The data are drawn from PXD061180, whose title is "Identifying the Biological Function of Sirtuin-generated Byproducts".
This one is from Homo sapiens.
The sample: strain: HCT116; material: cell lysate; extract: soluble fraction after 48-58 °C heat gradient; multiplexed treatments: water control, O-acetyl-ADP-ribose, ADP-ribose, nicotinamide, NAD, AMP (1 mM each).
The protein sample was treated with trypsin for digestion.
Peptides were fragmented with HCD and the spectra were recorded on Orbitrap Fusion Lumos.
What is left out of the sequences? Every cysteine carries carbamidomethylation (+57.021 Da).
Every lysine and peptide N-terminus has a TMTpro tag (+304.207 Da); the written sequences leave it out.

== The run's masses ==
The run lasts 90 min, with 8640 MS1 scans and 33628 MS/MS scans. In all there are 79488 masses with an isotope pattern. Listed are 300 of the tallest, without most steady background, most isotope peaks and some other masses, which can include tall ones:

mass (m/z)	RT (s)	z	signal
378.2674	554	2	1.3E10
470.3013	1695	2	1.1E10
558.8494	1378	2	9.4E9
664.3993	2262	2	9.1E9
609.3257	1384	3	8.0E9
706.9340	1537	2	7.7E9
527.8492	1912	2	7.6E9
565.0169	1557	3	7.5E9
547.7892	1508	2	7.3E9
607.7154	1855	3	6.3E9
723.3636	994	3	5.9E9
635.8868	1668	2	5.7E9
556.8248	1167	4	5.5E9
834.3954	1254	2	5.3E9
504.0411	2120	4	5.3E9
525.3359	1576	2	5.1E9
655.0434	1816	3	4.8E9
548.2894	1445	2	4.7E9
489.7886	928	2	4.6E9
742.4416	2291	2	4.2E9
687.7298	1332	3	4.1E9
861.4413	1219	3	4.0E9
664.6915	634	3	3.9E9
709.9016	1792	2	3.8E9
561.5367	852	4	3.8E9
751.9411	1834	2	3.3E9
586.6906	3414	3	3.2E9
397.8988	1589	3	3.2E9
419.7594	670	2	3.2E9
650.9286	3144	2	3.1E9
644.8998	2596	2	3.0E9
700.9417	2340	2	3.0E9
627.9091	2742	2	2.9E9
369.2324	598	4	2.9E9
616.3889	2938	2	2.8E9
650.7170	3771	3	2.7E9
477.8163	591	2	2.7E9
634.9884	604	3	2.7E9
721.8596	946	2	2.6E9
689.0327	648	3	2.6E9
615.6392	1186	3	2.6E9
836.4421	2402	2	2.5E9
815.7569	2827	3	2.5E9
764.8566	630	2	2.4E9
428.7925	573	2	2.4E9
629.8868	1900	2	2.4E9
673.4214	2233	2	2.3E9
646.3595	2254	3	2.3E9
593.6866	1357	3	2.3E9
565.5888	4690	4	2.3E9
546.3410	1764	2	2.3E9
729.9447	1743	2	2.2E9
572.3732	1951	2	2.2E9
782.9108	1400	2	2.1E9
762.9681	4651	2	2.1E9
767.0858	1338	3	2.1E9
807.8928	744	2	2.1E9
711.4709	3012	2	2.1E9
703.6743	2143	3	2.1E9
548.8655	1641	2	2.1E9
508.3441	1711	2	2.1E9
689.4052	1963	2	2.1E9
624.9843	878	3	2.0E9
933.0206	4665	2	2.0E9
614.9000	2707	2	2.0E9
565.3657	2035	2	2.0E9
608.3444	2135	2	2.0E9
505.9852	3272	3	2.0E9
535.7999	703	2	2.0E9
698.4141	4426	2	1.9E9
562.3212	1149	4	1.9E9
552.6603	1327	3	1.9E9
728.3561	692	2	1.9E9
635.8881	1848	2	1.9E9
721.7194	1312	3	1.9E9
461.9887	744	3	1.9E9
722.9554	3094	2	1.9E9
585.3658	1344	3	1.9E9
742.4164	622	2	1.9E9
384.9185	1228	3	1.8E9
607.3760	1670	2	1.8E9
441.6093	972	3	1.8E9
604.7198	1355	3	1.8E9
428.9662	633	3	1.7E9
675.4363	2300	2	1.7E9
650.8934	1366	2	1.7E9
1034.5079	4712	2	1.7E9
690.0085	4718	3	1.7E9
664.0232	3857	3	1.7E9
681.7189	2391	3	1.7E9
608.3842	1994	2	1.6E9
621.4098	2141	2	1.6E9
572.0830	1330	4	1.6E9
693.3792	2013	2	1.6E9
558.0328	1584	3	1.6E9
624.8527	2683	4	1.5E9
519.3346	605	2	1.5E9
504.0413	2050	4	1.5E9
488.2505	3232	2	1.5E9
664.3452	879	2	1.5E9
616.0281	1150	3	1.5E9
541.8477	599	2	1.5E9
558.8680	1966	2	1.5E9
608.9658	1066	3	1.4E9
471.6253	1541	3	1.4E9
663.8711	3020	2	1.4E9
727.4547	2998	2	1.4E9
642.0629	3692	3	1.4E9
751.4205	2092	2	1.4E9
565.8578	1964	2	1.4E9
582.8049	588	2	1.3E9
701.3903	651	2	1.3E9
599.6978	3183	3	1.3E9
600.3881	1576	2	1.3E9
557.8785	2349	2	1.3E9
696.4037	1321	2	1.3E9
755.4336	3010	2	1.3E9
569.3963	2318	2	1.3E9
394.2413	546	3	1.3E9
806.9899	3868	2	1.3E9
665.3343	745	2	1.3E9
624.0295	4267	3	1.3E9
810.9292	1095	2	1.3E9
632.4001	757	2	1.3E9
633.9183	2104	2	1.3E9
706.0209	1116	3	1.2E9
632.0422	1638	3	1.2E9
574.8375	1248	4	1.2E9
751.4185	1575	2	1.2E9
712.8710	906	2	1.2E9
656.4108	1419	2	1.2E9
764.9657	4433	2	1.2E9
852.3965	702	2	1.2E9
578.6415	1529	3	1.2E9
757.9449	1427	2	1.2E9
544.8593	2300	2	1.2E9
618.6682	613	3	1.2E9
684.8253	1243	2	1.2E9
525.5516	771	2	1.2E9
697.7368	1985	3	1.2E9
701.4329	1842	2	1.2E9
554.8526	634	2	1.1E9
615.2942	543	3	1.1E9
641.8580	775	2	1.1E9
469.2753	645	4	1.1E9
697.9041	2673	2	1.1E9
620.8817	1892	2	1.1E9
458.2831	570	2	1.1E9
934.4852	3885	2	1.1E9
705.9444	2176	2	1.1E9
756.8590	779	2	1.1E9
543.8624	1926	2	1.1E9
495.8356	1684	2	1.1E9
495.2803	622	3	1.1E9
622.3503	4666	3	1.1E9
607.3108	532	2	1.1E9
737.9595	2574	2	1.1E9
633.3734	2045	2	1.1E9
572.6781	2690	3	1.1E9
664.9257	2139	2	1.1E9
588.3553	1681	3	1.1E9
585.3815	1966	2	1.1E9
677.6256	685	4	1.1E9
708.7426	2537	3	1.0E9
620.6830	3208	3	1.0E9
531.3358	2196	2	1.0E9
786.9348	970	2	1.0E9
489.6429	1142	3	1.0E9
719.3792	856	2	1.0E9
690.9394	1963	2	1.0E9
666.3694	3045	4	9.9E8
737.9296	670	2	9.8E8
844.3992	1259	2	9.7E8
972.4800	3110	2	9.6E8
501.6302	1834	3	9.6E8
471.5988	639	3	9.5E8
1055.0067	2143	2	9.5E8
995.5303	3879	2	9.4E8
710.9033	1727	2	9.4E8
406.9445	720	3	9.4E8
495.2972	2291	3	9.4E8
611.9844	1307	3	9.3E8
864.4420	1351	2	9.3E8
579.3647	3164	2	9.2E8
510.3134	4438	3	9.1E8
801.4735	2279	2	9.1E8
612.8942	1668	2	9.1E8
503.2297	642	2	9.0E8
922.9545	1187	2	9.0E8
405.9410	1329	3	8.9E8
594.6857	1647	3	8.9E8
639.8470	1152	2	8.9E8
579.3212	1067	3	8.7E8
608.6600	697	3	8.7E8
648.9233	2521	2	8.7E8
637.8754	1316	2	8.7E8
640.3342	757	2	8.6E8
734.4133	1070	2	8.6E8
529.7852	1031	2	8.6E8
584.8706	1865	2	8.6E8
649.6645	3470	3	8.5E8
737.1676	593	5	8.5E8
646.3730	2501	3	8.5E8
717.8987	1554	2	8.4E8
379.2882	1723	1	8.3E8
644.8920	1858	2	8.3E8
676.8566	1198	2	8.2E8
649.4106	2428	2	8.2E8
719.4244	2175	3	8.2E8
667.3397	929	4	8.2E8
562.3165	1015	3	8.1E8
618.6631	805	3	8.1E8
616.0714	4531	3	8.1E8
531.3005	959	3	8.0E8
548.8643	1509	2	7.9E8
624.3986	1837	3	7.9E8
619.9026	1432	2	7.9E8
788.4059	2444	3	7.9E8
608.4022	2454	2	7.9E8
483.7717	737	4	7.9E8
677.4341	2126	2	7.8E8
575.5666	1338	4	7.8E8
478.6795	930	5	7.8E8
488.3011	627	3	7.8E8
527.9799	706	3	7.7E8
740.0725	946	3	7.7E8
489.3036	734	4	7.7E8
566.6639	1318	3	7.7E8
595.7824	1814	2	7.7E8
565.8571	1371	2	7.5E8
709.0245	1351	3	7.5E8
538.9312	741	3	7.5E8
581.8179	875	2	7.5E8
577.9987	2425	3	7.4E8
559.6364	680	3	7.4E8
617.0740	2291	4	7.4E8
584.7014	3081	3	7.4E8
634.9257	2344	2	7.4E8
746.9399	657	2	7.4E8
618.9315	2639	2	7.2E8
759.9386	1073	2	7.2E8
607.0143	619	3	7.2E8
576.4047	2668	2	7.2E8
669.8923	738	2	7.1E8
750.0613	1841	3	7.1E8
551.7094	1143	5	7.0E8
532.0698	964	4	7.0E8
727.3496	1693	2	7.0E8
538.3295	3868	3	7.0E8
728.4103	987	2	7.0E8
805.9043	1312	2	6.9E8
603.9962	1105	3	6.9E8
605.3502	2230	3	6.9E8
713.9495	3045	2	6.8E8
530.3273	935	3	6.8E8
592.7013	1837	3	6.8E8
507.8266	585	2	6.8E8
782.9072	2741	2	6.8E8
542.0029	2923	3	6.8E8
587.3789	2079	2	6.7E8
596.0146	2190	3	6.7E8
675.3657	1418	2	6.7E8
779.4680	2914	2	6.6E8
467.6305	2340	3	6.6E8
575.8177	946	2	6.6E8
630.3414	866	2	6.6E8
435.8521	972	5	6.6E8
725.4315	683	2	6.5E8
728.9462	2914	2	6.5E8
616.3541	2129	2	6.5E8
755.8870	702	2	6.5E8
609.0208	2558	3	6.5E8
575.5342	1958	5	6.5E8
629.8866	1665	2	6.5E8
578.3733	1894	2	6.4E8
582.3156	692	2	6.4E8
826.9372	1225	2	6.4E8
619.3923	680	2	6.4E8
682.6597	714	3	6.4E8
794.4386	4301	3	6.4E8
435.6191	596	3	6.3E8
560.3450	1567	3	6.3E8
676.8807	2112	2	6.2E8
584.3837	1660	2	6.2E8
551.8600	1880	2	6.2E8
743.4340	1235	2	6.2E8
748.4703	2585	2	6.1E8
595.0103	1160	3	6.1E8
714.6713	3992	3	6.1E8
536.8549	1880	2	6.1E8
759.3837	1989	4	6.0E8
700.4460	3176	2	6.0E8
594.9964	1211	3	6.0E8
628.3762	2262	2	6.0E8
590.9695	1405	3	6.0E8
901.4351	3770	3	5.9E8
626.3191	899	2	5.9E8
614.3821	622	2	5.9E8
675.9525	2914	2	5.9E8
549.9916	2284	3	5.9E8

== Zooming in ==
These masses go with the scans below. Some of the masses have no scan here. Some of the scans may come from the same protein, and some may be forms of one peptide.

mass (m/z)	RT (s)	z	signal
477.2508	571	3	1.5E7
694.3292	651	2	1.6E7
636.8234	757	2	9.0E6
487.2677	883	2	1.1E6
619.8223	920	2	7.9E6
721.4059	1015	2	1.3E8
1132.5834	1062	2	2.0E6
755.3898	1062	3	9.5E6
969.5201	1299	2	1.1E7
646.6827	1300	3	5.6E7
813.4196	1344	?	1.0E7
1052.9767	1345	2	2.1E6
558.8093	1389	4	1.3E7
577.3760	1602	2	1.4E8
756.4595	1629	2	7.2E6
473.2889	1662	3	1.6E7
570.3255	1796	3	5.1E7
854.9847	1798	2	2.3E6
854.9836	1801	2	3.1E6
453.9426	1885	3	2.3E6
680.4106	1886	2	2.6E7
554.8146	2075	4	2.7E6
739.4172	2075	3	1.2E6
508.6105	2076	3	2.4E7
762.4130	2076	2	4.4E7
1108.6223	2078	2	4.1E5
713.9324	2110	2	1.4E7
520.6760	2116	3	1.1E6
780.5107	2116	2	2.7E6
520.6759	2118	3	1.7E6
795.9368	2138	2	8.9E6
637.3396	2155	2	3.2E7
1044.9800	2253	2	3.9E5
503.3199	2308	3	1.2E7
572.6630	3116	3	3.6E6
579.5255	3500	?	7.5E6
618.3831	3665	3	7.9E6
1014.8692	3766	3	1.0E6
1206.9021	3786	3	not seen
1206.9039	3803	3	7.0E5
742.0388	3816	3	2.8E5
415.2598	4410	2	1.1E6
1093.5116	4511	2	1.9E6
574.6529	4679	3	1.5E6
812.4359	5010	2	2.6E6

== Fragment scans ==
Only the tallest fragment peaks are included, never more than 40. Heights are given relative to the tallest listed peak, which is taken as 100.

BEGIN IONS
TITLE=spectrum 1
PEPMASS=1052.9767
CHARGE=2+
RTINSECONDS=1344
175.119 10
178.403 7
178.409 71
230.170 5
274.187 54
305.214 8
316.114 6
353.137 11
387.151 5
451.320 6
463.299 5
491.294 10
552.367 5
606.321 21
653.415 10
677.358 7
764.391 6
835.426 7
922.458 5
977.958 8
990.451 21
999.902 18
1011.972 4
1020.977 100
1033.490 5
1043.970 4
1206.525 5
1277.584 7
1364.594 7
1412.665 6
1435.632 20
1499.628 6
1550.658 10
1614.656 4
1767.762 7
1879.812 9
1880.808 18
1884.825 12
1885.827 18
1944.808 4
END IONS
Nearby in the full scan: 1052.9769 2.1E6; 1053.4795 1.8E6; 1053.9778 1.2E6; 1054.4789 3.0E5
Plausible peptides:
- WDASASEPEYM(+15.99)EDVR (confidence 0.99)
Protein: Mitofusin-1 (MFN1, Q8IWA4)
Ions assigned: 1020.977 -> precursor-CH4SO++, 274.187 -> y2, 990.451 -> y8-CH4SO, 606.321 -> b2, 1435.632 -> y13-CH4SO, 1550.658 -> y14-CH4SO, 175.119 -> y1, 491.294 -> b1, 305.214 -> tag ion, 677.358 -> b3, 835.426 -> b5, 1364.594 -> y12-CH4SO, 1767.762 -> b13-CH4SO, 1499.628 -> y13, 764.391 -> b4, 463.299 -> a1, 1206.525 -> y10-CH4SO, 922.458 -> b6, 1033.490 -> b7-H2O, 1043.970 -> precursor-H2O++, 1614.656 -> y14

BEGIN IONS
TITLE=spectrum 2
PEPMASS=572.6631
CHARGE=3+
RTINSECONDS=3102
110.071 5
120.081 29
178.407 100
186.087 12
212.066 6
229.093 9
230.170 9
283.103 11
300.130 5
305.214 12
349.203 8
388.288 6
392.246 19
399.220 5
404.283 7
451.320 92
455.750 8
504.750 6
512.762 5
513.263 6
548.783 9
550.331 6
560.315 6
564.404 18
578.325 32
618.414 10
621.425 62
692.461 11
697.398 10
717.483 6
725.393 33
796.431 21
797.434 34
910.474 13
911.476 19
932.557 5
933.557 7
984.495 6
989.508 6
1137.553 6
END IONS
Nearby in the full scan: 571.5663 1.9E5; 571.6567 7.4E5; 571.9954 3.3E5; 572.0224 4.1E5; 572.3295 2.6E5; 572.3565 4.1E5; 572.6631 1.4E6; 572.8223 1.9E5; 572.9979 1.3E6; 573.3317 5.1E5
Plausible peptides:
- SWFANNAGLK (confidence 0.99)
Protein: BCAS3 microtubule associated cell migration factor (BCAS3, Q9H6U6)
Ions assigned: 451.320 -> y1, 621.425 -> y3, 725.393 -> b3, 578.325 -> b2, 120.081 -> immonium F, 796.431 -> b4, 392.246 -> b1, 564.404 -> y2, 910.474 -> b5, 186.087 -> int(AN), 305.214 -> tag ion, 692.461 -> y4, 697.398 -> a3, 229.093 -> int(NN), 550.331 -> a2, 560.315 -> b2-H2O, 300.130 -> int(ANN)

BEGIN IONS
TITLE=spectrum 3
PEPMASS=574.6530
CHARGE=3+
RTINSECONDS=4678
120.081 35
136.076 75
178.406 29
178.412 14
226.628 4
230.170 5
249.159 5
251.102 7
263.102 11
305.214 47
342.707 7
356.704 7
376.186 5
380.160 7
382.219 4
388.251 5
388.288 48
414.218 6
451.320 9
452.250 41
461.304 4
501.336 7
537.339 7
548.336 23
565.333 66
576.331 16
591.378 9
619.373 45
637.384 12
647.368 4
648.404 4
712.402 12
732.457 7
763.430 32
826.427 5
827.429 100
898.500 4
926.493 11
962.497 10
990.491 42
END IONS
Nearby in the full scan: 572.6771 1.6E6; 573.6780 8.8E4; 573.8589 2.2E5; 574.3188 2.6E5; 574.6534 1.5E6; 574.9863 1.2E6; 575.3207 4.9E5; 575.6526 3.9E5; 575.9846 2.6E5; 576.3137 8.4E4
Plausible peptides:
- M(+15.99)LFDYLAD(-18.01)K (confidence 0.90)
Protein: Eukaryotic translation initiation factor 3 subunit E (EIF3E, P60228)
Ions assigned: 827.429 -> b4, 136.076 -> immonium Y, 565.333 -> b2, 305.214 -> tag ion, 619.373 -> y3, 990.491 -> b5, 452.250 -> b1, 120.081 -> immonium F, 763.430 -> b4-CH4SO, 548.336 -> y2, 712.402 -> b3, 263.102 -> int(FD), 926.493 -> b5-CH4SO, 962.497 -> a5, 451.320 -> y1, 537.339 -> a2, 501.336 -> b2-CH4SO, 732.457 -> y4, 376.186 -> int(LFD), 648.404 -> b3-CH4SO

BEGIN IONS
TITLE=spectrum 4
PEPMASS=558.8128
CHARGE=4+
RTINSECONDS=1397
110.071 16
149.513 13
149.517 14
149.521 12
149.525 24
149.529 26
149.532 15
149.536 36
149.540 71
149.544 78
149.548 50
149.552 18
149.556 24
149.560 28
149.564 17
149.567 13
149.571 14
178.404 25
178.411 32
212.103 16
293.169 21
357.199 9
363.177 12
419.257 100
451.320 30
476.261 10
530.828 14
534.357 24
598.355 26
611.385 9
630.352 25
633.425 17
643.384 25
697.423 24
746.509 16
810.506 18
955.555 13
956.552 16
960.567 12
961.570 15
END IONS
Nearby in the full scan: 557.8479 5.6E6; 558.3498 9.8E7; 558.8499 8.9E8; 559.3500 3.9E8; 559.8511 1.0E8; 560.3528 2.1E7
Plausible peptides:
- NPNTSEPQHLLVM(+15.99)K (confidence 0.99)
Protein: Sodium/potassium-transporting ATPase subunit alpha-1 (ATP1A1, P05023)
Ions assigned: 419.257 -> b1, 451.320 -> y1, 598.355 -> y2, 643.384 -> y8++, 630.352 -> b3, 534.357 -> y2-CH4SO, 697.423 -> y3, 810.506 -> y4, 633.425 -> y3-CH4SO, 746.509 -> y4-CH4SO, 110.071 -> immonium H, 530.828 -> y6++, 363.177 -> int(PQH), 476.261 -> int(PQHL), 611.385 -> y8-CH4SO++

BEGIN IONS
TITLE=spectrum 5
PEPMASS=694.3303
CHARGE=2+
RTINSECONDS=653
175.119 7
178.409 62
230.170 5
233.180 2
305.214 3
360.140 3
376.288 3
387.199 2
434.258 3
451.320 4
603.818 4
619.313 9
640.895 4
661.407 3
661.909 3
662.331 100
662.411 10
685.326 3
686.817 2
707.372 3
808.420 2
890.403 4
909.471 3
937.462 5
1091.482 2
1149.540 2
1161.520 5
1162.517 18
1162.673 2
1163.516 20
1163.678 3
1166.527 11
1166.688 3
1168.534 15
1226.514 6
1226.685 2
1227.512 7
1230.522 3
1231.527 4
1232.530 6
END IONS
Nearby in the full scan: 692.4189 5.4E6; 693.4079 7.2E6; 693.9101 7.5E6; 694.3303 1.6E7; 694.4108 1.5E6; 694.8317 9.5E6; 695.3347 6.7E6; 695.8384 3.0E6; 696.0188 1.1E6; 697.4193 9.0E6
Plausible peptides:
- ECLTEM(+15.99)ER (confidence 0.90)
Protein: Glucose-induced degradation protein 8 homolog (GID8, Q9NWU2)
Ions assigned: 662.331 -> precursor-CH4SO++, 175.119 -> y1, 937.462 -> b5, 890.403 -> y7-CH4SO, 707.372 -> b3, 434.258 -> b1, 305.214 -> tag ion, 909.471 -> a5, 685.326 -> precursor-H2O++, 1149.540 -> b7-CH4SO, 387.199 -> y3-CH4SO, 808.420 -> b4

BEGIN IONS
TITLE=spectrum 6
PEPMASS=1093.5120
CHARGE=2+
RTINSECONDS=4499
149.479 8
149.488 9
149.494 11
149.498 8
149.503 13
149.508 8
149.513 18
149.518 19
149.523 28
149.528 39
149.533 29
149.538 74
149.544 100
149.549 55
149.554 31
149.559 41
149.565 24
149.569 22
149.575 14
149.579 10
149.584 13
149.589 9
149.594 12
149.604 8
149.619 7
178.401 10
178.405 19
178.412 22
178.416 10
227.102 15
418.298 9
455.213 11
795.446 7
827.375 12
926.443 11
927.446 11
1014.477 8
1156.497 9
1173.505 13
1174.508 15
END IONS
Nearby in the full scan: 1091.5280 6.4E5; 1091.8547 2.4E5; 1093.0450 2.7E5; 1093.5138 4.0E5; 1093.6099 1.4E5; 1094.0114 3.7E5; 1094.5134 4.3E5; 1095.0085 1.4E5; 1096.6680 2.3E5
Plausible peptides:
- DDYEVSCPELDQLVEA (confidence 0.55)
Protein: Galactokinase (GALK1, P51570), if the peptide is right
Ions assigned: 1174.508 -> b7 13C, 1173.505 -> b7, 827.375 -> b4, 927.446 -> b5 13C, 926.443 -> b5, 1156.497 -> y10-NH3

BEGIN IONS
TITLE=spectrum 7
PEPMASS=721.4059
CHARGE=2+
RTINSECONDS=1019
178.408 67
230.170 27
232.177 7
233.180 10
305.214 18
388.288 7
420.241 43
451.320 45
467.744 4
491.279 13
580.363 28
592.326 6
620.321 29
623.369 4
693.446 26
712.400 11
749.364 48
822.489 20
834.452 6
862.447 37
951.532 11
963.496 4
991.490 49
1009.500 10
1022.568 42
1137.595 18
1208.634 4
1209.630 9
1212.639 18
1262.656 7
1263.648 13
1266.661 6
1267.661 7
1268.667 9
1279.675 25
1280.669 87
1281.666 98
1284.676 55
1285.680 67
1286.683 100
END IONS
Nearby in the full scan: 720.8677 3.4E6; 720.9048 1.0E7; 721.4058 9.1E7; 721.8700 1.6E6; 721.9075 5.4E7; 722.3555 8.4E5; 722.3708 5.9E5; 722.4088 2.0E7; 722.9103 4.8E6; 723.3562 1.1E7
Plausible peptides:
- DAEELEK (confidence 0.99)
Protein: Spectrin alpha chain, non-erythrocytic 1 (SPTAN1, Q13813)
Ions assigned: 991.490 -> b6, 749.364 -> b4, 451.320 -> y1, 420.241 -> b1, 1022.568 -> y6, 862.447 -> b5, 620.321 -> b3, 580.363 -> y2, 693.446 -> y3, 822.489 -> y4, 305.214 -> tag ion, 491.279 -> b2, 712.400 -> precursor-H2O++, 951.532 -> y5, 834.452 -> a5, 592.326 -> a3, 963.496 -> a6

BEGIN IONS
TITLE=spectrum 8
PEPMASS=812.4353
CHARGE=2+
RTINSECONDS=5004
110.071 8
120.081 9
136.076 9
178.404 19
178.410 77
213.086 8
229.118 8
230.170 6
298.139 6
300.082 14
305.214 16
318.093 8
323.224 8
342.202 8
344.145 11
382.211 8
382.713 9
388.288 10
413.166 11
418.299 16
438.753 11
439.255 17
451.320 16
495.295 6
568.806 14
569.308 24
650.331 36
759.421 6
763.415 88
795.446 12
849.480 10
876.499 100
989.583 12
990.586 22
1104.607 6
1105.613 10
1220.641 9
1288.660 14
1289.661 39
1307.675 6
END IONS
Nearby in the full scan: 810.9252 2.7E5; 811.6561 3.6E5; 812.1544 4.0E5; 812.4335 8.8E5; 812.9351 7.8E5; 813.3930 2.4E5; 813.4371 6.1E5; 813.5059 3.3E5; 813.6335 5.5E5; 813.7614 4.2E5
Plausible peptides:
- ETDLLLDDSLVS (confidence 0.80)
Protein: Peroxiredoxin-5, mitochondrial (PRDX5, P30044), if the peptide is right
Ions assigned: 876.499 -> b5, 763.415 -> b4, 650.331 -> b3, 305.214 -> tag ion, 1288.660 -> b9-H2O, 300.082 -> int(DDS-H2O), 989.583 -> b6, 344.145 -> int(LDD), 342.202 -> int(DLL), 318.093 -> int(DDS), 1104.607 -> b7

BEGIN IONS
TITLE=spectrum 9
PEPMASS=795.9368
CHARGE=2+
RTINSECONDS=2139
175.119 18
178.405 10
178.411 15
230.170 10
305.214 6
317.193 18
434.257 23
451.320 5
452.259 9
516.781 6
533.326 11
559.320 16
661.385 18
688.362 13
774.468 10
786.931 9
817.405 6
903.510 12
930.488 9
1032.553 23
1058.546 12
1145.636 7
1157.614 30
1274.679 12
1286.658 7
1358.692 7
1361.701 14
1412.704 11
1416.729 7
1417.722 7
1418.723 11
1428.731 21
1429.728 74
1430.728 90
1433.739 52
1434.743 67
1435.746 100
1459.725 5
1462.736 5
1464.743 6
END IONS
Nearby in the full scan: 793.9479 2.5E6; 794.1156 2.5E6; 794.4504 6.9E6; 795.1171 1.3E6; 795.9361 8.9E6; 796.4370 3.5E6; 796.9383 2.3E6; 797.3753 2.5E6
Plausible peptides:
- EVQLEELEAAR (confidence 0.99)
Protein: Galactokinase (GALK1, P51570)
Ions assigned: 1157.614 -> y10, 434.257 -> b1, 1032.553 -> b6, 317.193 -> y3, 661.385 -> b3, 175.119 -> y1, 559.320 -> y5, 688.362 -> y6, 903.510 -> b5, 1274.679 -> b8, 1058.546 -> y9, 533.326 -> b2, 774.468 -> b4, 930.488 -> y8, 786.931 -> precursor-H2O++, 1145.636 -> b7, 817.405 -> y7, 305.214 -> tag ion

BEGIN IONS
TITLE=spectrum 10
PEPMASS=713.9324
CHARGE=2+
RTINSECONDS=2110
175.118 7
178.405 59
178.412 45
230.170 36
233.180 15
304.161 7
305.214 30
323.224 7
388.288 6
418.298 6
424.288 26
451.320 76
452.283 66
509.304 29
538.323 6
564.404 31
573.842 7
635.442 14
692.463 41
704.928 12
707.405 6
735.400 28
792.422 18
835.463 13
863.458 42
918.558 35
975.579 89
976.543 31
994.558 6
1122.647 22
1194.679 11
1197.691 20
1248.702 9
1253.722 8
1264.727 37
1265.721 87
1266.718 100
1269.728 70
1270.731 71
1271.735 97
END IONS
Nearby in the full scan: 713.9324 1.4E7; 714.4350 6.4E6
Plausible peptides:
- FGPEGALK (confidence 0.99)
Protein: Choline-phosphate cytidylyltransferase A (PCYT1A, P49585)
Ions assigned: 975.579 -> y7, 451.320 -> y1, 452.283 -> b1, 863.458 -> b6, 692.463 -> y4, 918.558 -> y6, 564.404 -> y2, 976.543 -> b7, 305.214 -> tag ion, 509.304 -> b2, 735.400 -> b4, 424.288 -> a1, 792.422 -> b5, 635.442 -> y3, 835.463 -> a6, 704.928 -> precursor-H2O++, 707.405 -> a4

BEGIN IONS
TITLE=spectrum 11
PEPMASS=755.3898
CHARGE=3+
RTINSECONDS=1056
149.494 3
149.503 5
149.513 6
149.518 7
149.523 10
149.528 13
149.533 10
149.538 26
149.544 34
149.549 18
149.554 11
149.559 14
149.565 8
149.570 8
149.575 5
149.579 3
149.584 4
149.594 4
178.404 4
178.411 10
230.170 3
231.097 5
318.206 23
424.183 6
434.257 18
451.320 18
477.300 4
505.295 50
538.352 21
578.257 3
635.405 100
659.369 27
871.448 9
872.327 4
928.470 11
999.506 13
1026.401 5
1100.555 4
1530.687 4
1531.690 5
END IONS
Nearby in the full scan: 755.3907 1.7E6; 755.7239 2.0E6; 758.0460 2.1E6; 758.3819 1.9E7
Plausible peptides:
- EAPGPN(+0.98)GATEEDGVPSK (confidence 0.98)
Protein: Choline-phosphate cytidylyltransferase A (PCYT1A, P49585)
Ions assigned: 635.405 -> y3, 505.295 -> b2, 659.369 -> b4, 318.206 -> y3++, 538.352 -> y2, 451.320 -> y1, 434.257 -> b1, 999.506 -> b8, 928.470 -> b7, 871.448 -> b6, 424.183 -> int(PGPN(+0.98)G), 1531.690 -> b13 13C, 231.097 -> int(TE), 1530.687 -> b13, 477.300 -> a2, 1100.555 -> b9

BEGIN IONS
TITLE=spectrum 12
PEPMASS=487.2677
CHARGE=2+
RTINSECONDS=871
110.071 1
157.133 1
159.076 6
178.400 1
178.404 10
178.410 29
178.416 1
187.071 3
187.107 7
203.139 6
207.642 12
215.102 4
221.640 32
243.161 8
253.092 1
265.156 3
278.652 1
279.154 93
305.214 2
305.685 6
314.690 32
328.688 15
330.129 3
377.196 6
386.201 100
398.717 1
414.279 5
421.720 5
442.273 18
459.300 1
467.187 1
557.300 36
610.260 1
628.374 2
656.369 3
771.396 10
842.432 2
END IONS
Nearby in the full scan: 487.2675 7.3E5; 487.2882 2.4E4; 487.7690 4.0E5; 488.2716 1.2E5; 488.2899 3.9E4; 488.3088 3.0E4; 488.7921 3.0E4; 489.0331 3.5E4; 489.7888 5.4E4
Plausible peptides: unidentified

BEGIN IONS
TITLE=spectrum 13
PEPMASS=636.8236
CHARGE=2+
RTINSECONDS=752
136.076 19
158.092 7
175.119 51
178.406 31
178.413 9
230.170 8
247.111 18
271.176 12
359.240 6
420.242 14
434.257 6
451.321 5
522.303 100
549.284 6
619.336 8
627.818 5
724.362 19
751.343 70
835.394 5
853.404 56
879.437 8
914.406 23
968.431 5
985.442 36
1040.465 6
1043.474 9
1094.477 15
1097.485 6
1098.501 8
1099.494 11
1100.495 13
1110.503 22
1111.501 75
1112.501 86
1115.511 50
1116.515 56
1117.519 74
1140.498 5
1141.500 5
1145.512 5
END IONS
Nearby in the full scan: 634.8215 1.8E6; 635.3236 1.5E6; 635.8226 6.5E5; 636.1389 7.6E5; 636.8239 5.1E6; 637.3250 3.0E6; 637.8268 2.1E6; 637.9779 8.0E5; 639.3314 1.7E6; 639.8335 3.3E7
Plausible peptides:
- DESDYALR (confidence 0.99)
Protein: Protein SPT2 homolog (SPTY2D1, Q68D10)
Ions assigned: 522.303 -> y4, 751.343 -> b4, 853.404 -> y7, 175.119 -> y1, 985.442 -> b6, 914.406 -> b5, 136.076 -> immonium Y, 724.362 -> y6, 420.242 -> b1, 271.176 -> y2-NH3, 158.092 -> y1-NH3, 549.284 -> b2, 359.240 -> y3, 627.818 -> precursor-H2O++, 835.394 -> y7-H2O

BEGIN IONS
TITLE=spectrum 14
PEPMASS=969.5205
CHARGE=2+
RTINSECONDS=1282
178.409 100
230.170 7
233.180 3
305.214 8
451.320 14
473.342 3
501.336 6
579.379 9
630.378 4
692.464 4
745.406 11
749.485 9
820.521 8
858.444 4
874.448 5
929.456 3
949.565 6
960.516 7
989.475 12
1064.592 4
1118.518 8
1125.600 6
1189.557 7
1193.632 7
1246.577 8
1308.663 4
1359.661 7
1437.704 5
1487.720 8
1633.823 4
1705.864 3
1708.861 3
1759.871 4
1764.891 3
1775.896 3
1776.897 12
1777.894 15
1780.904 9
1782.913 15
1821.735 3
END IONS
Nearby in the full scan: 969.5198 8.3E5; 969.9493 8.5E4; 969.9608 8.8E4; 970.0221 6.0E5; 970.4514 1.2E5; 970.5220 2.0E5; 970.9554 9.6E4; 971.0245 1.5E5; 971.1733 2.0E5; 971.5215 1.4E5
Plausible peptides:
- PVEDEDEAGLQK (confidence 0.99)
Protein: Protocadherin-1 (PCDH1, Q08174)
Ions assigned: 451.320 -> y1, 989.475 -> b6, 745.406 -> b4, 579.379 -> y2, 749.485 -> y4, 305.214 -> tag ion, 1118.518 -> b7, 1487.720 -> b11, 1246.577 -> b9, 820.521 -> y5, 1359.661 -> b10, 960.516 -> precursor-H2O++, 1189.557 -> b8, 1193.632 -> y8, 949.565 -> y6, 501.336 -> b2, 1437.704 -> y10, 874.448 -> b5, 630.378 -> b3, 1308.663 -> y9, 1064.592 -> y7, 692.464 -> y3, 473.342 -> a2

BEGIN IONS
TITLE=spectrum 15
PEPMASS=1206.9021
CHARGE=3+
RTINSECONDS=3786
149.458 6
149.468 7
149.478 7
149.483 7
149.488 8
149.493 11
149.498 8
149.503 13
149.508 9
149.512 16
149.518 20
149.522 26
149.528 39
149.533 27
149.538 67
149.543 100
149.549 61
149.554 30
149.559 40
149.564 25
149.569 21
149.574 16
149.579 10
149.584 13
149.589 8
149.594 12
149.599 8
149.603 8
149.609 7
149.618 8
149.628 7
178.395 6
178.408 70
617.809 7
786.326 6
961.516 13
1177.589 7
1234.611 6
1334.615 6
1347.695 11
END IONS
Plausible peptides:
- VAEDLESEGLM(+15.99)AEEVQAVQQQEVYGM(+31.99)MPR (confidence 0.20)
- VAEDLESEGLM(+15.99)AEEVQAVQQQEVYGMM(+31.99)PR (confidence 0.15)
Protein: Spectrin alpha chain, non-erythrocytic 1 (SPTAN1, Q13813), if the peptide is right
Ions assigned, taking the likeliest candidate: 961.516 -> b6, 1347.695 -> b10, 1177.589 -> b8, 1234.611 -> b9, 786.326 -> y6

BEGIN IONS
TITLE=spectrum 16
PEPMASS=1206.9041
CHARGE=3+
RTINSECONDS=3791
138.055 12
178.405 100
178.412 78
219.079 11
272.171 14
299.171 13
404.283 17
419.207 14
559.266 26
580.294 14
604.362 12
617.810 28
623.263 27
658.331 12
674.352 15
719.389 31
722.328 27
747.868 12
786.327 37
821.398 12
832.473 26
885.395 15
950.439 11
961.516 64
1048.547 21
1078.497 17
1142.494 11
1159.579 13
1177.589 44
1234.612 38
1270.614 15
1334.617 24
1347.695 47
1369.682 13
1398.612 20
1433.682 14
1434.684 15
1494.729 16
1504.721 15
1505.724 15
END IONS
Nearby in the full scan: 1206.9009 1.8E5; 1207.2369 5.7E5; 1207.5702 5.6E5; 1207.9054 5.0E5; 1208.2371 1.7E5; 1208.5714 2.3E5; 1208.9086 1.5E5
Plausible peptides:
- VAEDLESEGLM(+15.99)AEEVQAVQQQEVYGMM(+31.99)PR (confidence 0.50)
- VAEDLESEGLM(+15.99)AEEVQAVQQQEVYGM(+31.99)MPR (confidence 0.35)
Protein: Spectrin alpha chain, non-erythrocytic 1 (SPTAN1, Q13813)
Ions assigned, taking the likeliest candidate: 961.516 -> b6, 1347.695 -> b10, 1177.589 -> b8, 1234.612 -> b9, 786.327 -> y6, 719.389 -> b4, 623.263 -> y5, 832.473 -> b5, 1048.547 -> b7, 1398.612 -> y11, 404.283 -> b1, 1494.729 -> b11, 885.395 -> y7, 272.171 -> y2, 1159.579 -> b8-H2O, 299.171 -> int(VQA), 604.362 -> b3, 219.079 -> int(M(+15.99)A), 1142.494 -> y9

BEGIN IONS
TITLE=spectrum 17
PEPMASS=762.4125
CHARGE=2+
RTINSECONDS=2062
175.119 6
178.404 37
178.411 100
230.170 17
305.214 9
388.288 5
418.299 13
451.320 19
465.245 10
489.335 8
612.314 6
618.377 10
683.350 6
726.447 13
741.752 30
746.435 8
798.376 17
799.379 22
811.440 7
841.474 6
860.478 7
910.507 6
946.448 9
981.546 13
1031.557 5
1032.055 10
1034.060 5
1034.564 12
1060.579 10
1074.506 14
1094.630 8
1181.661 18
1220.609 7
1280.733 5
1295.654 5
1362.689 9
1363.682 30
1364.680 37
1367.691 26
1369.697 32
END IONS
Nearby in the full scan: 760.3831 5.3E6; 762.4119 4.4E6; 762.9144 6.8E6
Plausible peptides:
- CFADFQK (confidence 0.90)
Protein: AN1-type zinc finger protein 3 (ZFAND3, Q9H8U3)
Ions assigned: 451.320 -> y1, 798.376 -> b4, 726.447 -> y3, 465.245 -> b1, 305.214 -> tag ion, 612.314 -> b2, 841.474 -> y4, 683.350 -> b3

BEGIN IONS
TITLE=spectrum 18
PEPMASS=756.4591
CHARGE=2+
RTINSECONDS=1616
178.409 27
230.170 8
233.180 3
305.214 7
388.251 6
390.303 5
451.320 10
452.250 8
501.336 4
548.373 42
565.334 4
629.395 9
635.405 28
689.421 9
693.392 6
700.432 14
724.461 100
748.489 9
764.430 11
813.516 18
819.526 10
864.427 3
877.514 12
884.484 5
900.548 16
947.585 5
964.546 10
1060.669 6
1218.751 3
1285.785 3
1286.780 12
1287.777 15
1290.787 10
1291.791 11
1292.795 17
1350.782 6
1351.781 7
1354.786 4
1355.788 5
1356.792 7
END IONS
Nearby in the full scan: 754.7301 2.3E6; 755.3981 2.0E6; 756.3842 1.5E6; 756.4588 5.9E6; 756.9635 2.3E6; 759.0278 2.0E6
Plausible peptides:
- M(+15.99)LQAISPK (confidence 0.90)
- M(+15.99)LQALSPK (confidence 0.10)
Protein: Choline-phosphate cytidylyltransferase A (PCYT1A, P49585) (or a close relative)
Ions assigned, taking the likeliest candidate: 724.461 -> precursor-CH4SO++, 548.373 -> y2, 635.405 -> y3, 813.516 -> b5-CH4SO, 900.548 -> b6-CH4SO, 700.432 -> b4-CH4SO, 877.514 -> b5, 764.430 -> b4, 819.526 -> y5, 964.546 -> b6, 451.320 -> y1, 629.395 -> b3-CH4SO, 748.489 -> y4, 452.250 -> b1, 305.214 -> tag ion, 693.392 -> b3, 1060.669 -> y7, 947.585 -> y6, 565.334 -> b2, 501.336 -> b2-CH4SO

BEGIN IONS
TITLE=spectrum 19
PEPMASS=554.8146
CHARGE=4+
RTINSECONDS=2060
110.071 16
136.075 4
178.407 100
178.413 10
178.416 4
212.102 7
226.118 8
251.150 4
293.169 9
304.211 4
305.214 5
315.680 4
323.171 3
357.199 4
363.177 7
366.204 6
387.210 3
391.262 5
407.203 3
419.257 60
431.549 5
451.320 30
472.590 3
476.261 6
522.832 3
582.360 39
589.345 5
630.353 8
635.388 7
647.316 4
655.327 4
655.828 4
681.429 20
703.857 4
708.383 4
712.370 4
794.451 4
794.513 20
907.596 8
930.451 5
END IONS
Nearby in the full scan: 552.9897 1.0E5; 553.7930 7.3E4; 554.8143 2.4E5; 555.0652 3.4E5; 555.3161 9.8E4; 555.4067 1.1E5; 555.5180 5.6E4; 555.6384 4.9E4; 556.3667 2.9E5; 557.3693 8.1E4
Relative to scan 4, the neutral mass is about 15.99 Da lighter. Shared peaks include scan 4's b1, b3 and y1. Shifted by that mass, divided by the ion's charge: scan 4's y2 to 582.360, y3 to 681.429, y4 to 794.513, y6++ to 522.832, y8++ to 635.388.
Plausible peptides:
- NPNTSEPQHLLVMK (confidence 0.99)
Protein: Sodium/potassium-transporting ATPase subunit alpha-1 (ATP1A1, P05023)
Ions assigned: 419.257 -> b1, 582.360 -> y2, 451.320 -> y1, 681.429 -> y3, 794.513 -> y4, 110.071 -> immonium H, 630.353 -> b3, 226.118 -> int(PQ), 907.596 -> y5, 212.102 -> int(PN), 635.388 -> y8++, 363.177 -> int(PQH), 476.261 -> int(PQHL), 589.345 -> int(PQHLL), 305.214 -> tag ion, 391.262 -> a1, 930.451 -> b6-NH3, 655.828 -> b9++ 13C, 251.150 -> int(HL), 655.327 -> b9++, 522.832 -> y6++

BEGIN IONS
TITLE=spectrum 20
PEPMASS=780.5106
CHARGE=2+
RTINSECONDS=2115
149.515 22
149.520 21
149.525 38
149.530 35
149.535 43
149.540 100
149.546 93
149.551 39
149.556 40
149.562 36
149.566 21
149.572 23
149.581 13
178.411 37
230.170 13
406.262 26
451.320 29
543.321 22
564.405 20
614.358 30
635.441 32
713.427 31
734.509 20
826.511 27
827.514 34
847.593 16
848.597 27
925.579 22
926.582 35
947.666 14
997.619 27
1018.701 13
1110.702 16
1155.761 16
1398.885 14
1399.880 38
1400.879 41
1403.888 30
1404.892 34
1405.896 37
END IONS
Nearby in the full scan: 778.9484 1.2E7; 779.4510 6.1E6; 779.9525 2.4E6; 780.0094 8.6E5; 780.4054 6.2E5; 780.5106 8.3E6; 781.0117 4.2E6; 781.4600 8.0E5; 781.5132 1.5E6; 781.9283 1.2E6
Plausible peptides:
- THAVLVALK (confidence 0.99)
Protein: Proteasome subunit alpha type-1 (PSMA1, P25786)
Ions assigned: 635.441 -> y3, 713.427 -> b4, 614.358 -> b3, 451.320 -> y1, 826.511 -> b5, 406.262 -> b1, 543.321 -> b2, 925.579 -> b6, 734.509 -> y4, 564.405 -> y2, 847.593 -> y5

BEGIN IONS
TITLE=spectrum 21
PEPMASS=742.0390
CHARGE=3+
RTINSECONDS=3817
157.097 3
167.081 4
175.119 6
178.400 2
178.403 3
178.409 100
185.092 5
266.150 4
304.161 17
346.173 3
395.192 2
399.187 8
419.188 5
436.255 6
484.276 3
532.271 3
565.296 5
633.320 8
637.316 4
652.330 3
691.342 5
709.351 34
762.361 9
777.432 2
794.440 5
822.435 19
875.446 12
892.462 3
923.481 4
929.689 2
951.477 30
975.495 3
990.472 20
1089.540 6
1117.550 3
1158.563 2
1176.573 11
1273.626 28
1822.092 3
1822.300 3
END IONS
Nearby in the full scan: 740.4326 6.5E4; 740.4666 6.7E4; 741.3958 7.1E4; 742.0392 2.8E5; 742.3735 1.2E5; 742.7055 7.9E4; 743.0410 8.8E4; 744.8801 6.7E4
Plausible peptides:
- MESGIEPSVDLETLDER (confidence 0.99)
Protein: Glucose-induced degradation protein 8 homolog (GID8, Q9NWU2)
Ions assigned: 709.351 -> b4, 951.477 -> b6, 1273.626 -> y11, 990.472 -> y8, 822.435 -> b5, 304.161 -> y2, 875.446 -> y7, 1176.573 -> y10, 762.361 -> y6, 399.187 -> int(PSVD), 633.320 -> y5, 1089.540 -> y9, 175.119 -> y1, 436.255 -> b1, 565.296 -> b2, 794.440 -> a5, 185.092 -> int(PS), 419.188 -> y3, 691.342 -> b4-H2O, 167.081 -> int(PS-H2O), 637.316 -> y11++, 923.481 -> a6, 1117.550 -> b8-H2O, 157.097 -> int(PS-CO), 532.271 -> y4, 652.330 -> b3, 1158.563 -> y10-H2O

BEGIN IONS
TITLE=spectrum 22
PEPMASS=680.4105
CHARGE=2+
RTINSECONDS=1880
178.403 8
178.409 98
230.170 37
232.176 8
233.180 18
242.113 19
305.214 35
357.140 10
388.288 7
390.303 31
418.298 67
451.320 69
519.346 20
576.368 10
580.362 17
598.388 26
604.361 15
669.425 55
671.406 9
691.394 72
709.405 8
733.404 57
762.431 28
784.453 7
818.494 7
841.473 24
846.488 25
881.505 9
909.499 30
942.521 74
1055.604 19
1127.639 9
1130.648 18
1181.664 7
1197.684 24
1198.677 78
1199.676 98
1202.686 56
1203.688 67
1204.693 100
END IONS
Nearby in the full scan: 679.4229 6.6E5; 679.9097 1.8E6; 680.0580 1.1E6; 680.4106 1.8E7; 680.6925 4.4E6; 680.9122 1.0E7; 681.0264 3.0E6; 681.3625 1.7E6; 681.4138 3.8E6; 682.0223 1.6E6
Plausible peptides:
- ITGDAFK (confidence 0.99)
Protein: Far upstream element-binding protein 3 (FUBP3, Q96I24)
Ions assigned: 942.521 -> y6, 691.394 -> b4, 451.320 -> y1, 418.298 -> b1, 669.425 -> y3, 305.214 -> tag ion, 390.303 -> a1, 909.499 -> b6, 762.431 -> b5, 598.388 -> y2, 841.473 -> y5, 519.346 -> b2, 576.368 -> b3, 881.505 -> a6, 671.406 -> precursor-H2O++, 784.453 -> y4

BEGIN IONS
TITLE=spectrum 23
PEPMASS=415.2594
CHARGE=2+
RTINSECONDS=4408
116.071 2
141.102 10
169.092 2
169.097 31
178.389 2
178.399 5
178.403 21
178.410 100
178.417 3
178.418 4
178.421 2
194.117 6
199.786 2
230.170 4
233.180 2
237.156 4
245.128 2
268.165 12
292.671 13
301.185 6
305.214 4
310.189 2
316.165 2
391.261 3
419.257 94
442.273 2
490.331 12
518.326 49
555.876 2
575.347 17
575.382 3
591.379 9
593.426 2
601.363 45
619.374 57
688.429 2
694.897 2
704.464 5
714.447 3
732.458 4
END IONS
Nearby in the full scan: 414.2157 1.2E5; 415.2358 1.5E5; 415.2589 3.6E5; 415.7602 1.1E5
Plausible peptides: unknown

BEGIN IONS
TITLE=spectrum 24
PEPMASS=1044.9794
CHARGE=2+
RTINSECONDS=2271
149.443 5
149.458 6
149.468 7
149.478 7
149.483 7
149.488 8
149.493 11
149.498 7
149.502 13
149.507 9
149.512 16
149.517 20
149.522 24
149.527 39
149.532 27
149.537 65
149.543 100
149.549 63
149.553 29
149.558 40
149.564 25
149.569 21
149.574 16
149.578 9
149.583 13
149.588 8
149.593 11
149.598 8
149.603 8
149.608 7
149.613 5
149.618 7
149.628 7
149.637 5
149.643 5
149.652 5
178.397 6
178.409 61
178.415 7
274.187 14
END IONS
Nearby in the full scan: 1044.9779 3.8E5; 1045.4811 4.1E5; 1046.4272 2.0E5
Plausible peptides:
- WDASASEPEYMEDVR (confidence 0.60)
Protein: Mitofusin-1 (MFN1, Q8IWA4), if the peptide is right
Ions assigned: 274.187 -> y2

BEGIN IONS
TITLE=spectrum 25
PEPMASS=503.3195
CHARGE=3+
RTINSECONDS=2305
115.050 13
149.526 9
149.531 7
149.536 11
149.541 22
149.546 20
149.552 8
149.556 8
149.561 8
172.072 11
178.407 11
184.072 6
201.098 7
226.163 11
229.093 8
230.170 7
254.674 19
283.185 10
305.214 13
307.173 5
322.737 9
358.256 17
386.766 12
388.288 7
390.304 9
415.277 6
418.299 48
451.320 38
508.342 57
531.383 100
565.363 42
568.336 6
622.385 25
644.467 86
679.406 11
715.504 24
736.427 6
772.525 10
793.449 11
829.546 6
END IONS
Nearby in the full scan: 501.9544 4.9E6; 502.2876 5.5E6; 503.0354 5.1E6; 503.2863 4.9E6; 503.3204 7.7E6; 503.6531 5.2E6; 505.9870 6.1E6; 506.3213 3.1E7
Plausible peptides:
- LILAGGGGGGK (confidence 0.99)
Protein: Transcription factor SOX-4 (SOX4, Q06945)
Ions assigned: 531.383 -> b2, 644.467 -> b3, 508.342 -> y2, 418.299 -> b1, 565.363 -> y3, 451.320 -> y1, 622.385 -> y4, 715.504 -> b4, 254.674 -> y2++, 305.214 -> tag ion, 115.050 -> int(GG), 679.406 -> y5, 793.449 -> y7, 172.072 -> int(GGG), 226.163 -> y1++, 283.185 -> y3++, 772.525 -> b5, 390.304 -> a1, 229.093 -> int(GGGG), 829.546 -> b6, 736.427 -> y6

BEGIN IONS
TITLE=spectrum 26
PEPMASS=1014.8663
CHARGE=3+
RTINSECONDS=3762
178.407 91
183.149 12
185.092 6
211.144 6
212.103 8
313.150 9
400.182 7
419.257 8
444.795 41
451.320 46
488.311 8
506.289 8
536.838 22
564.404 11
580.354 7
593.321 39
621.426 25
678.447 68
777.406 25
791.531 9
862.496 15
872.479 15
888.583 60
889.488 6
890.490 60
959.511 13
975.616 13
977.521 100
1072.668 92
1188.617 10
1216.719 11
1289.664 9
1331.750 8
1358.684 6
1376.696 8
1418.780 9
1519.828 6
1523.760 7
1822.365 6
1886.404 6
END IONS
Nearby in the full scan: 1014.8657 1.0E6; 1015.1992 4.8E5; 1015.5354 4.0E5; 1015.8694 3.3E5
Plausible peptides:
- NSSPSISPNTSFTSDGSPSPLGGIK (confidence 0.99)
Protein: 5'-3' exoribonuclease 2 (XRN2, Q9H0D6)
Ions assigned: 977.521 -> b7, 1072.668 -> y8, 678.447 -> y4, 890.490 -> b6, 888.583 -> y6, 451.320 -> y1, 444.795 -> y6++, 593.321 -> b3, 777.406 -> b5, 621.426 -> y3, 536.838 -> y8++, 862.496 -> a6, 872.479 -> b6-H2O, 975.616 -> y7, 959.511 -> b7-H2O, 183.149 -> int(PL-CO), 1216.719 -> y10, 564.404 -> y2, 1188.617 -> b9, 1289.664 -> b10, 313.150 -> int(PNT), 791.531 -> y5, 1418.780 -> y12, 506.289 -> b2, 419.257 -> b1, 1331.750 -> y11, 212.103 -> int(PN), 488.311 -> y7++, 1376.696 -> b11, 1523.760 -> b12, 400.182 -> int(SPNT), 580.354 -> y9++, 1519.828 -> y13, 211.144 -> int(PL), 185.092 -> int(SP), 1358.684 -> b11-H2O

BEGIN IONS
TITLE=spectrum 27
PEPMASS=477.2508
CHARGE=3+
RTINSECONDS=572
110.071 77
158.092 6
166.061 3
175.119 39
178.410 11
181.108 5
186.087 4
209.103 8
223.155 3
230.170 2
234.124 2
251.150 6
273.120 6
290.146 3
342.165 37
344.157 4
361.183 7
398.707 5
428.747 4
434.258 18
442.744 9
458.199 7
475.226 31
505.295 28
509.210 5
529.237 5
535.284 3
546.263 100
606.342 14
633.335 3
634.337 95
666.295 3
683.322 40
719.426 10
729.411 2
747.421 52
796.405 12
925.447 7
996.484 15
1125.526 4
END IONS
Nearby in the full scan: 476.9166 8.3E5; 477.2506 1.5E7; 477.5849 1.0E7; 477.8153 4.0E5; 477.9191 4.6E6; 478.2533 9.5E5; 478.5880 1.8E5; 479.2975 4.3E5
Plausible peptides:
- EAELHANADR (confidence 0.99)
Protein: Spectrin alpha chain, non-erythrocytic 1 (SPTAN1, Q13813)
Ions assigned: 546.263 -> y5, 634.337 -> b3, 110.071 -> immonium H, 747.421 -> b4, 683.322 -> y6, 175.119 -> y1, 342.165 -> y6++, 475.226 -> y4, 505.295 -> b2, 434.258 -> b1, 996.484 -> y9, 606.342 -> a3, 796.405 -> y7, 719.426 -> a4, 442.744 -> b5++, 209.103 -> int(HA), 925.447 -> y8, 361.183 -> y3, 458.199 -> y4-NH3, 251.150 -> int(LH), 158.092 -> y1-NH3, 273.120 -> y2-NH3, 398.707 -> y7++, 181.108 -> int(HA-CO), 529.237 -> y5-NH3, 344.157 -> y3-NH3, 186.087 -> int(AN), 223.155 -> int(LH-CO), 666.295 -> y6-NH3, 535.284 -> b7++, 290.146 -> y2, 729.411 -> b4-H2O

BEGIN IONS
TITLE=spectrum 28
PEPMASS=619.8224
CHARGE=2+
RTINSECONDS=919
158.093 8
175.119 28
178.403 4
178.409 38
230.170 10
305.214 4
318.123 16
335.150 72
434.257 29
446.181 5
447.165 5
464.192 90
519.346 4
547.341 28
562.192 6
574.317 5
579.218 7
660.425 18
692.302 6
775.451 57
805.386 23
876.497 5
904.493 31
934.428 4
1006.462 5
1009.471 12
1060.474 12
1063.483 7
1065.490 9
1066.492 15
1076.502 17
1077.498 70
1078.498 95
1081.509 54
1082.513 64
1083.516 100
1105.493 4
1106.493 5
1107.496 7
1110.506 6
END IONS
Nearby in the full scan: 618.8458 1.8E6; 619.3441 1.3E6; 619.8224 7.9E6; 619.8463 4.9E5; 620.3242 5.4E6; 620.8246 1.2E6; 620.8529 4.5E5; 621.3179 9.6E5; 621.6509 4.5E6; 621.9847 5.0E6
Plausible peptides:
- EIIDECR (confidence 0.99)
Protein: Mixed lineage kinase domain-like protein (MLKL, Q8NB16)
Ions assigned: 464.192 -> y3, 335.150 -> y2, 775.451 -> b4, 904.493 -> b5, 434.257 -> b1, 547.341 -> b2, 175.119 -> y1, 805.386 -> y6, 660.425 -> b3, 318.123 -> y2-NH3, 158.093 -> y1-NH3, 579.218 -> y4, 562.192 -> y4-NH3, 692.302 -> y5, 447.165 -> y3-NH3, 876.497 -> a5, 446.181 -> y3-H2O, 519.346 -> a2, 305.214 -> tag ion

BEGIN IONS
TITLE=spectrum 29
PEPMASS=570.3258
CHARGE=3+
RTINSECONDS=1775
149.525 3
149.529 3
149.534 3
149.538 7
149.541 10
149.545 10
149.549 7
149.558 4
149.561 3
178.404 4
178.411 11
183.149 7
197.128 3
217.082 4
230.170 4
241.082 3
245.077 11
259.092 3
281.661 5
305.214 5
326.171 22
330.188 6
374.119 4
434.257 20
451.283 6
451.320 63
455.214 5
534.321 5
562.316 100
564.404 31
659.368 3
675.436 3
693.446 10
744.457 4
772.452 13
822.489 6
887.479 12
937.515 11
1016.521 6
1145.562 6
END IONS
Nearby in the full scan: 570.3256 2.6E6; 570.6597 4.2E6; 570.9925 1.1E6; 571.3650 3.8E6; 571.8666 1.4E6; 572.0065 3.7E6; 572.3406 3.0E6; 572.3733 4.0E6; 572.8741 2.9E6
Plausible peptides:
- EQPLDEELK (confidence 0.99)
Protein: Sodium/potassium-transporting ATPase subunit alpha-1 (ATP1A1, P05023)
Ions assigned: 562.316 -> b2, 451.320 -> y1, 564.404 -> y2, 326.171 -> int(PLD), 434.257 -> b1, 772.452 -> b4, 887.479 -> b5, 245.077 -> int(DE), 937.515 -> y5, 693.446 -> y3, 822.489 -> y4, 1145.562 -> b7, 1016.521 -> b6, 534.321 -> a2, 305.214 -> tag ion, 455.214 -> int(PLDE), 217.082 -> int(DE-CO), 744.457 -> a4, 374.119 -> int(DEE), 259.092 -> int(EE), 241.082 -> int(EE-H2O), 675.436 -> y3-H2O, 659.368 -> b3

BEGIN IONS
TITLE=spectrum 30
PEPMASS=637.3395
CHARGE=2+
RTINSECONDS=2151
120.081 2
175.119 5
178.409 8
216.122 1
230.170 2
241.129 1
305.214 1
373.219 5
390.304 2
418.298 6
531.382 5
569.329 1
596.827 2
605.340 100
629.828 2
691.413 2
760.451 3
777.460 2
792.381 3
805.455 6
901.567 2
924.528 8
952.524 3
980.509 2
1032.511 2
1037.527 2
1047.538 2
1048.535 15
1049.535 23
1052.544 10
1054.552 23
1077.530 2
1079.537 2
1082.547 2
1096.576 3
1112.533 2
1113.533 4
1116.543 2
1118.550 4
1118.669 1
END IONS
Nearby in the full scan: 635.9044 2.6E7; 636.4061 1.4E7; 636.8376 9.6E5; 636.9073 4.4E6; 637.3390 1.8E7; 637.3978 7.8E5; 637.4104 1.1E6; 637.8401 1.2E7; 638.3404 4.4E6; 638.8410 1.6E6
Plausible peptides:
- LLCNFM(+15.99)R (confidence 0.90)
Protein: Proteasome subunit alpha type-1 (PSMA1, P25786)
Ions assigned: 605.340 -> precursor-CH4SO++, 924.528 -> a5, 418.298 -> b1, 805.455 -> b4, 175.119 -> y1, 531.382 -> b2, 792.381 -> y6-CH4SO, 952.524 -> b5, 691.413 -> b3, 120.081 -> immonium F, 777.460 -> a4, 390.304 -> a1, 305.214 -> tag ion

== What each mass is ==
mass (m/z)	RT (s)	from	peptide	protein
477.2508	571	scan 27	EAELHANADR	SPTAN1
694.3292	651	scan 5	ECLTEM(+15.99)ER	GID8
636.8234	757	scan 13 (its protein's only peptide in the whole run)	DESDYALR	SPTY2D1 (rests on one peptide)
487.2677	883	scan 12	unassigned	-
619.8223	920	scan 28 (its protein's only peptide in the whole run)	EIIDECR	MLKL (rests on one peptide)
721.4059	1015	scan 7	DAEELEK	SPTAN1
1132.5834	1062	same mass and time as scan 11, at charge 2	EAPGPN(+0.98)GATEEDGVPSK	PCYT1A
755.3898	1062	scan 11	EAPGPN(+0.98)GATEEDGVPSK	PCYT1A
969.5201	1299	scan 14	PVEDEDEAGLQK	PCDH1
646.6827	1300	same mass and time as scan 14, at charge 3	PVEDEDEAGLQK	PCDH1
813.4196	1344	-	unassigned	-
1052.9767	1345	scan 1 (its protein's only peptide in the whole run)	WDASASEPEYM(+15.99)EDVR	MFN1 (rests on one peptide)
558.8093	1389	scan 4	NPNTSEPQHLLVM(+15.99)K	ATP1A1
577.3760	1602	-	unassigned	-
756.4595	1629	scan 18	M(+15.99)LQAISPK	PCYT1A (or a close relative)
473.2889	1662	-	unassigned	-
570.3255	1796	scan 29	EQPLDEELK	ATP1A1
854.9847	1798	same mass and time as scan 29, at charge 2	EQPLDEELK	ATP1A1
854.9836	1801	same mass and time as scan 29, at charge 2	EQPLDEELK	ATP1A1
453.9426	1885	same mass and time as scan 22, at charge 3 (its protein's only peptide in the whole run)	ITGDAFK	FUBP3 (rests on one peptide)
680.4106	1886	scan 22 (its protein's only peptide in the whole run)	ITGDAFK	FUBP3 (rests on one peptide)
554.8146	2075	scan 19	NPNTSEPQHLLVMK	ATP1A1
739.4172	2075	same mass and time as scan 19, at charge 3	NPNTSEPQHLLVMK	ATP1A1
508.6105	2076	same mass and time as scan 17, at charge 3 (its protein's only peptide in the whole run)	CFADFQK	ZFAND3 (rests on one peptide)
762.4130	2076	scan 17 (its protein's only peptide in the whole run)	CFADFQK	ZFAND3 (rests on one peptide)
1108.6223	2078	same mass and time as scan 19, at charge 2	NPNTSEPQHLLVMK	ATP1A1
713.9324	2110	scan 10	FGPEGALK	PCYT1A
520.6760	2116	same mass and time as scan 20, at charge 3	THAVLVALK	PSMA1
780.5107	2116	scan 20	THAVLVALK	PSMA1
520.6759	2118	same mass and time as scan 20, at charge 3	THAVLVALK	PSMA1
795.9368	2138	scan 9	EVQLEELEAAR	GALK1
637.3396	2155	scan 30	LLCNFM(+15.99)R	PSMA1
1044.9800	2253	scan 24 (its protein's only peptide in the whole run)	WDASASEPEYMEDVR (uncertain)	MFN1, if the peptide is right (rests on one peptide)
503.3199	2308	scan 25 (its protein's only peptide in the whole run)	LILAGGGGGGK	SOX4 (rests on one peptide)
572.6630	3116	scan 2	SWFANNAGLK	BCAS3
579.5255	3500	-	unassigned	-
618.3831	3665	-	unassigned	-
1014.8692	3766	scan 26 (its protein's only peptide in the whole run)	NSSPSISPNTSFTSDGSPSPLGGIK	XRN2 (rests on one peptide)
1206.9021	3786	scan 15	VAEDLESEGLM(+15.99)AEEVQAVQQQEVYGM(+31.99)MPR (only a guess)	SPTAN1, if the peptide is right
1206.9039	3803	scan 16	VAEDLESEGLM(+15.99)AEEVQAVQQQEVYGMM(+31.99)PR (site uncertain)	SPTAN1
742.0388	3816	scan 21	MESGIEPSVDLETLDER	GID8
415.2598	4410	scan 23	unassigned	-
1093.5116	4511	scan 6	DDYEVSCPELDQLVEA (uncertain)	GALK1, if the peptide is right
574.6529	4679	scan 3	M(+15.99)LFDYLAD(-18.01)K	EIF3E
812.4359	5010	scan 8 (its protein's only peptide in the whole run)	ETDLLLDDSLVS (uncertain)	PRDX5, if the peptide is right (rests on one peptide)

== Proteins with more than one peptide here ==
- Scans 4, 19 and 29: 2 peptides of Sodium/potassium-transporting ATPase subunit alpha-1 (ATP1A1, P05023). These scans cover residues 495-508 and 527-535 of its 1023 residues.
- Scans 5 and 21: 2 peptides of Glucose-induced degradation protein 8 homolog (GID8, Q9NWU2). These scans cover residues 51-67 and 138-145 of its 228 residues.
- Scans 7, 16 and 27: 3 peptides of Spectrin alpha chain, non-erythrocytic 1 (SPTAN1, Q13813). These scans cover residues 52-58, 1153-1181 and 1596-1605 of its 2472 residues. Scan 15 may belong here too.
- Scans 10, 11 and 18: 3 peptides of Choline-phosphate cytidylyltransferase A (PCYT1A, P49585). These scans cover residues 17-33, 293-300 and 310-317 of its 367 residues. 1 of the peptides could also come from a close relative.
- Scans 20 and 30: 2 peptides of Proteasome subunit alpha type-1 (PSMA1, P25786). These scans cover residues 42-50 and 83-89 of its 263 residues.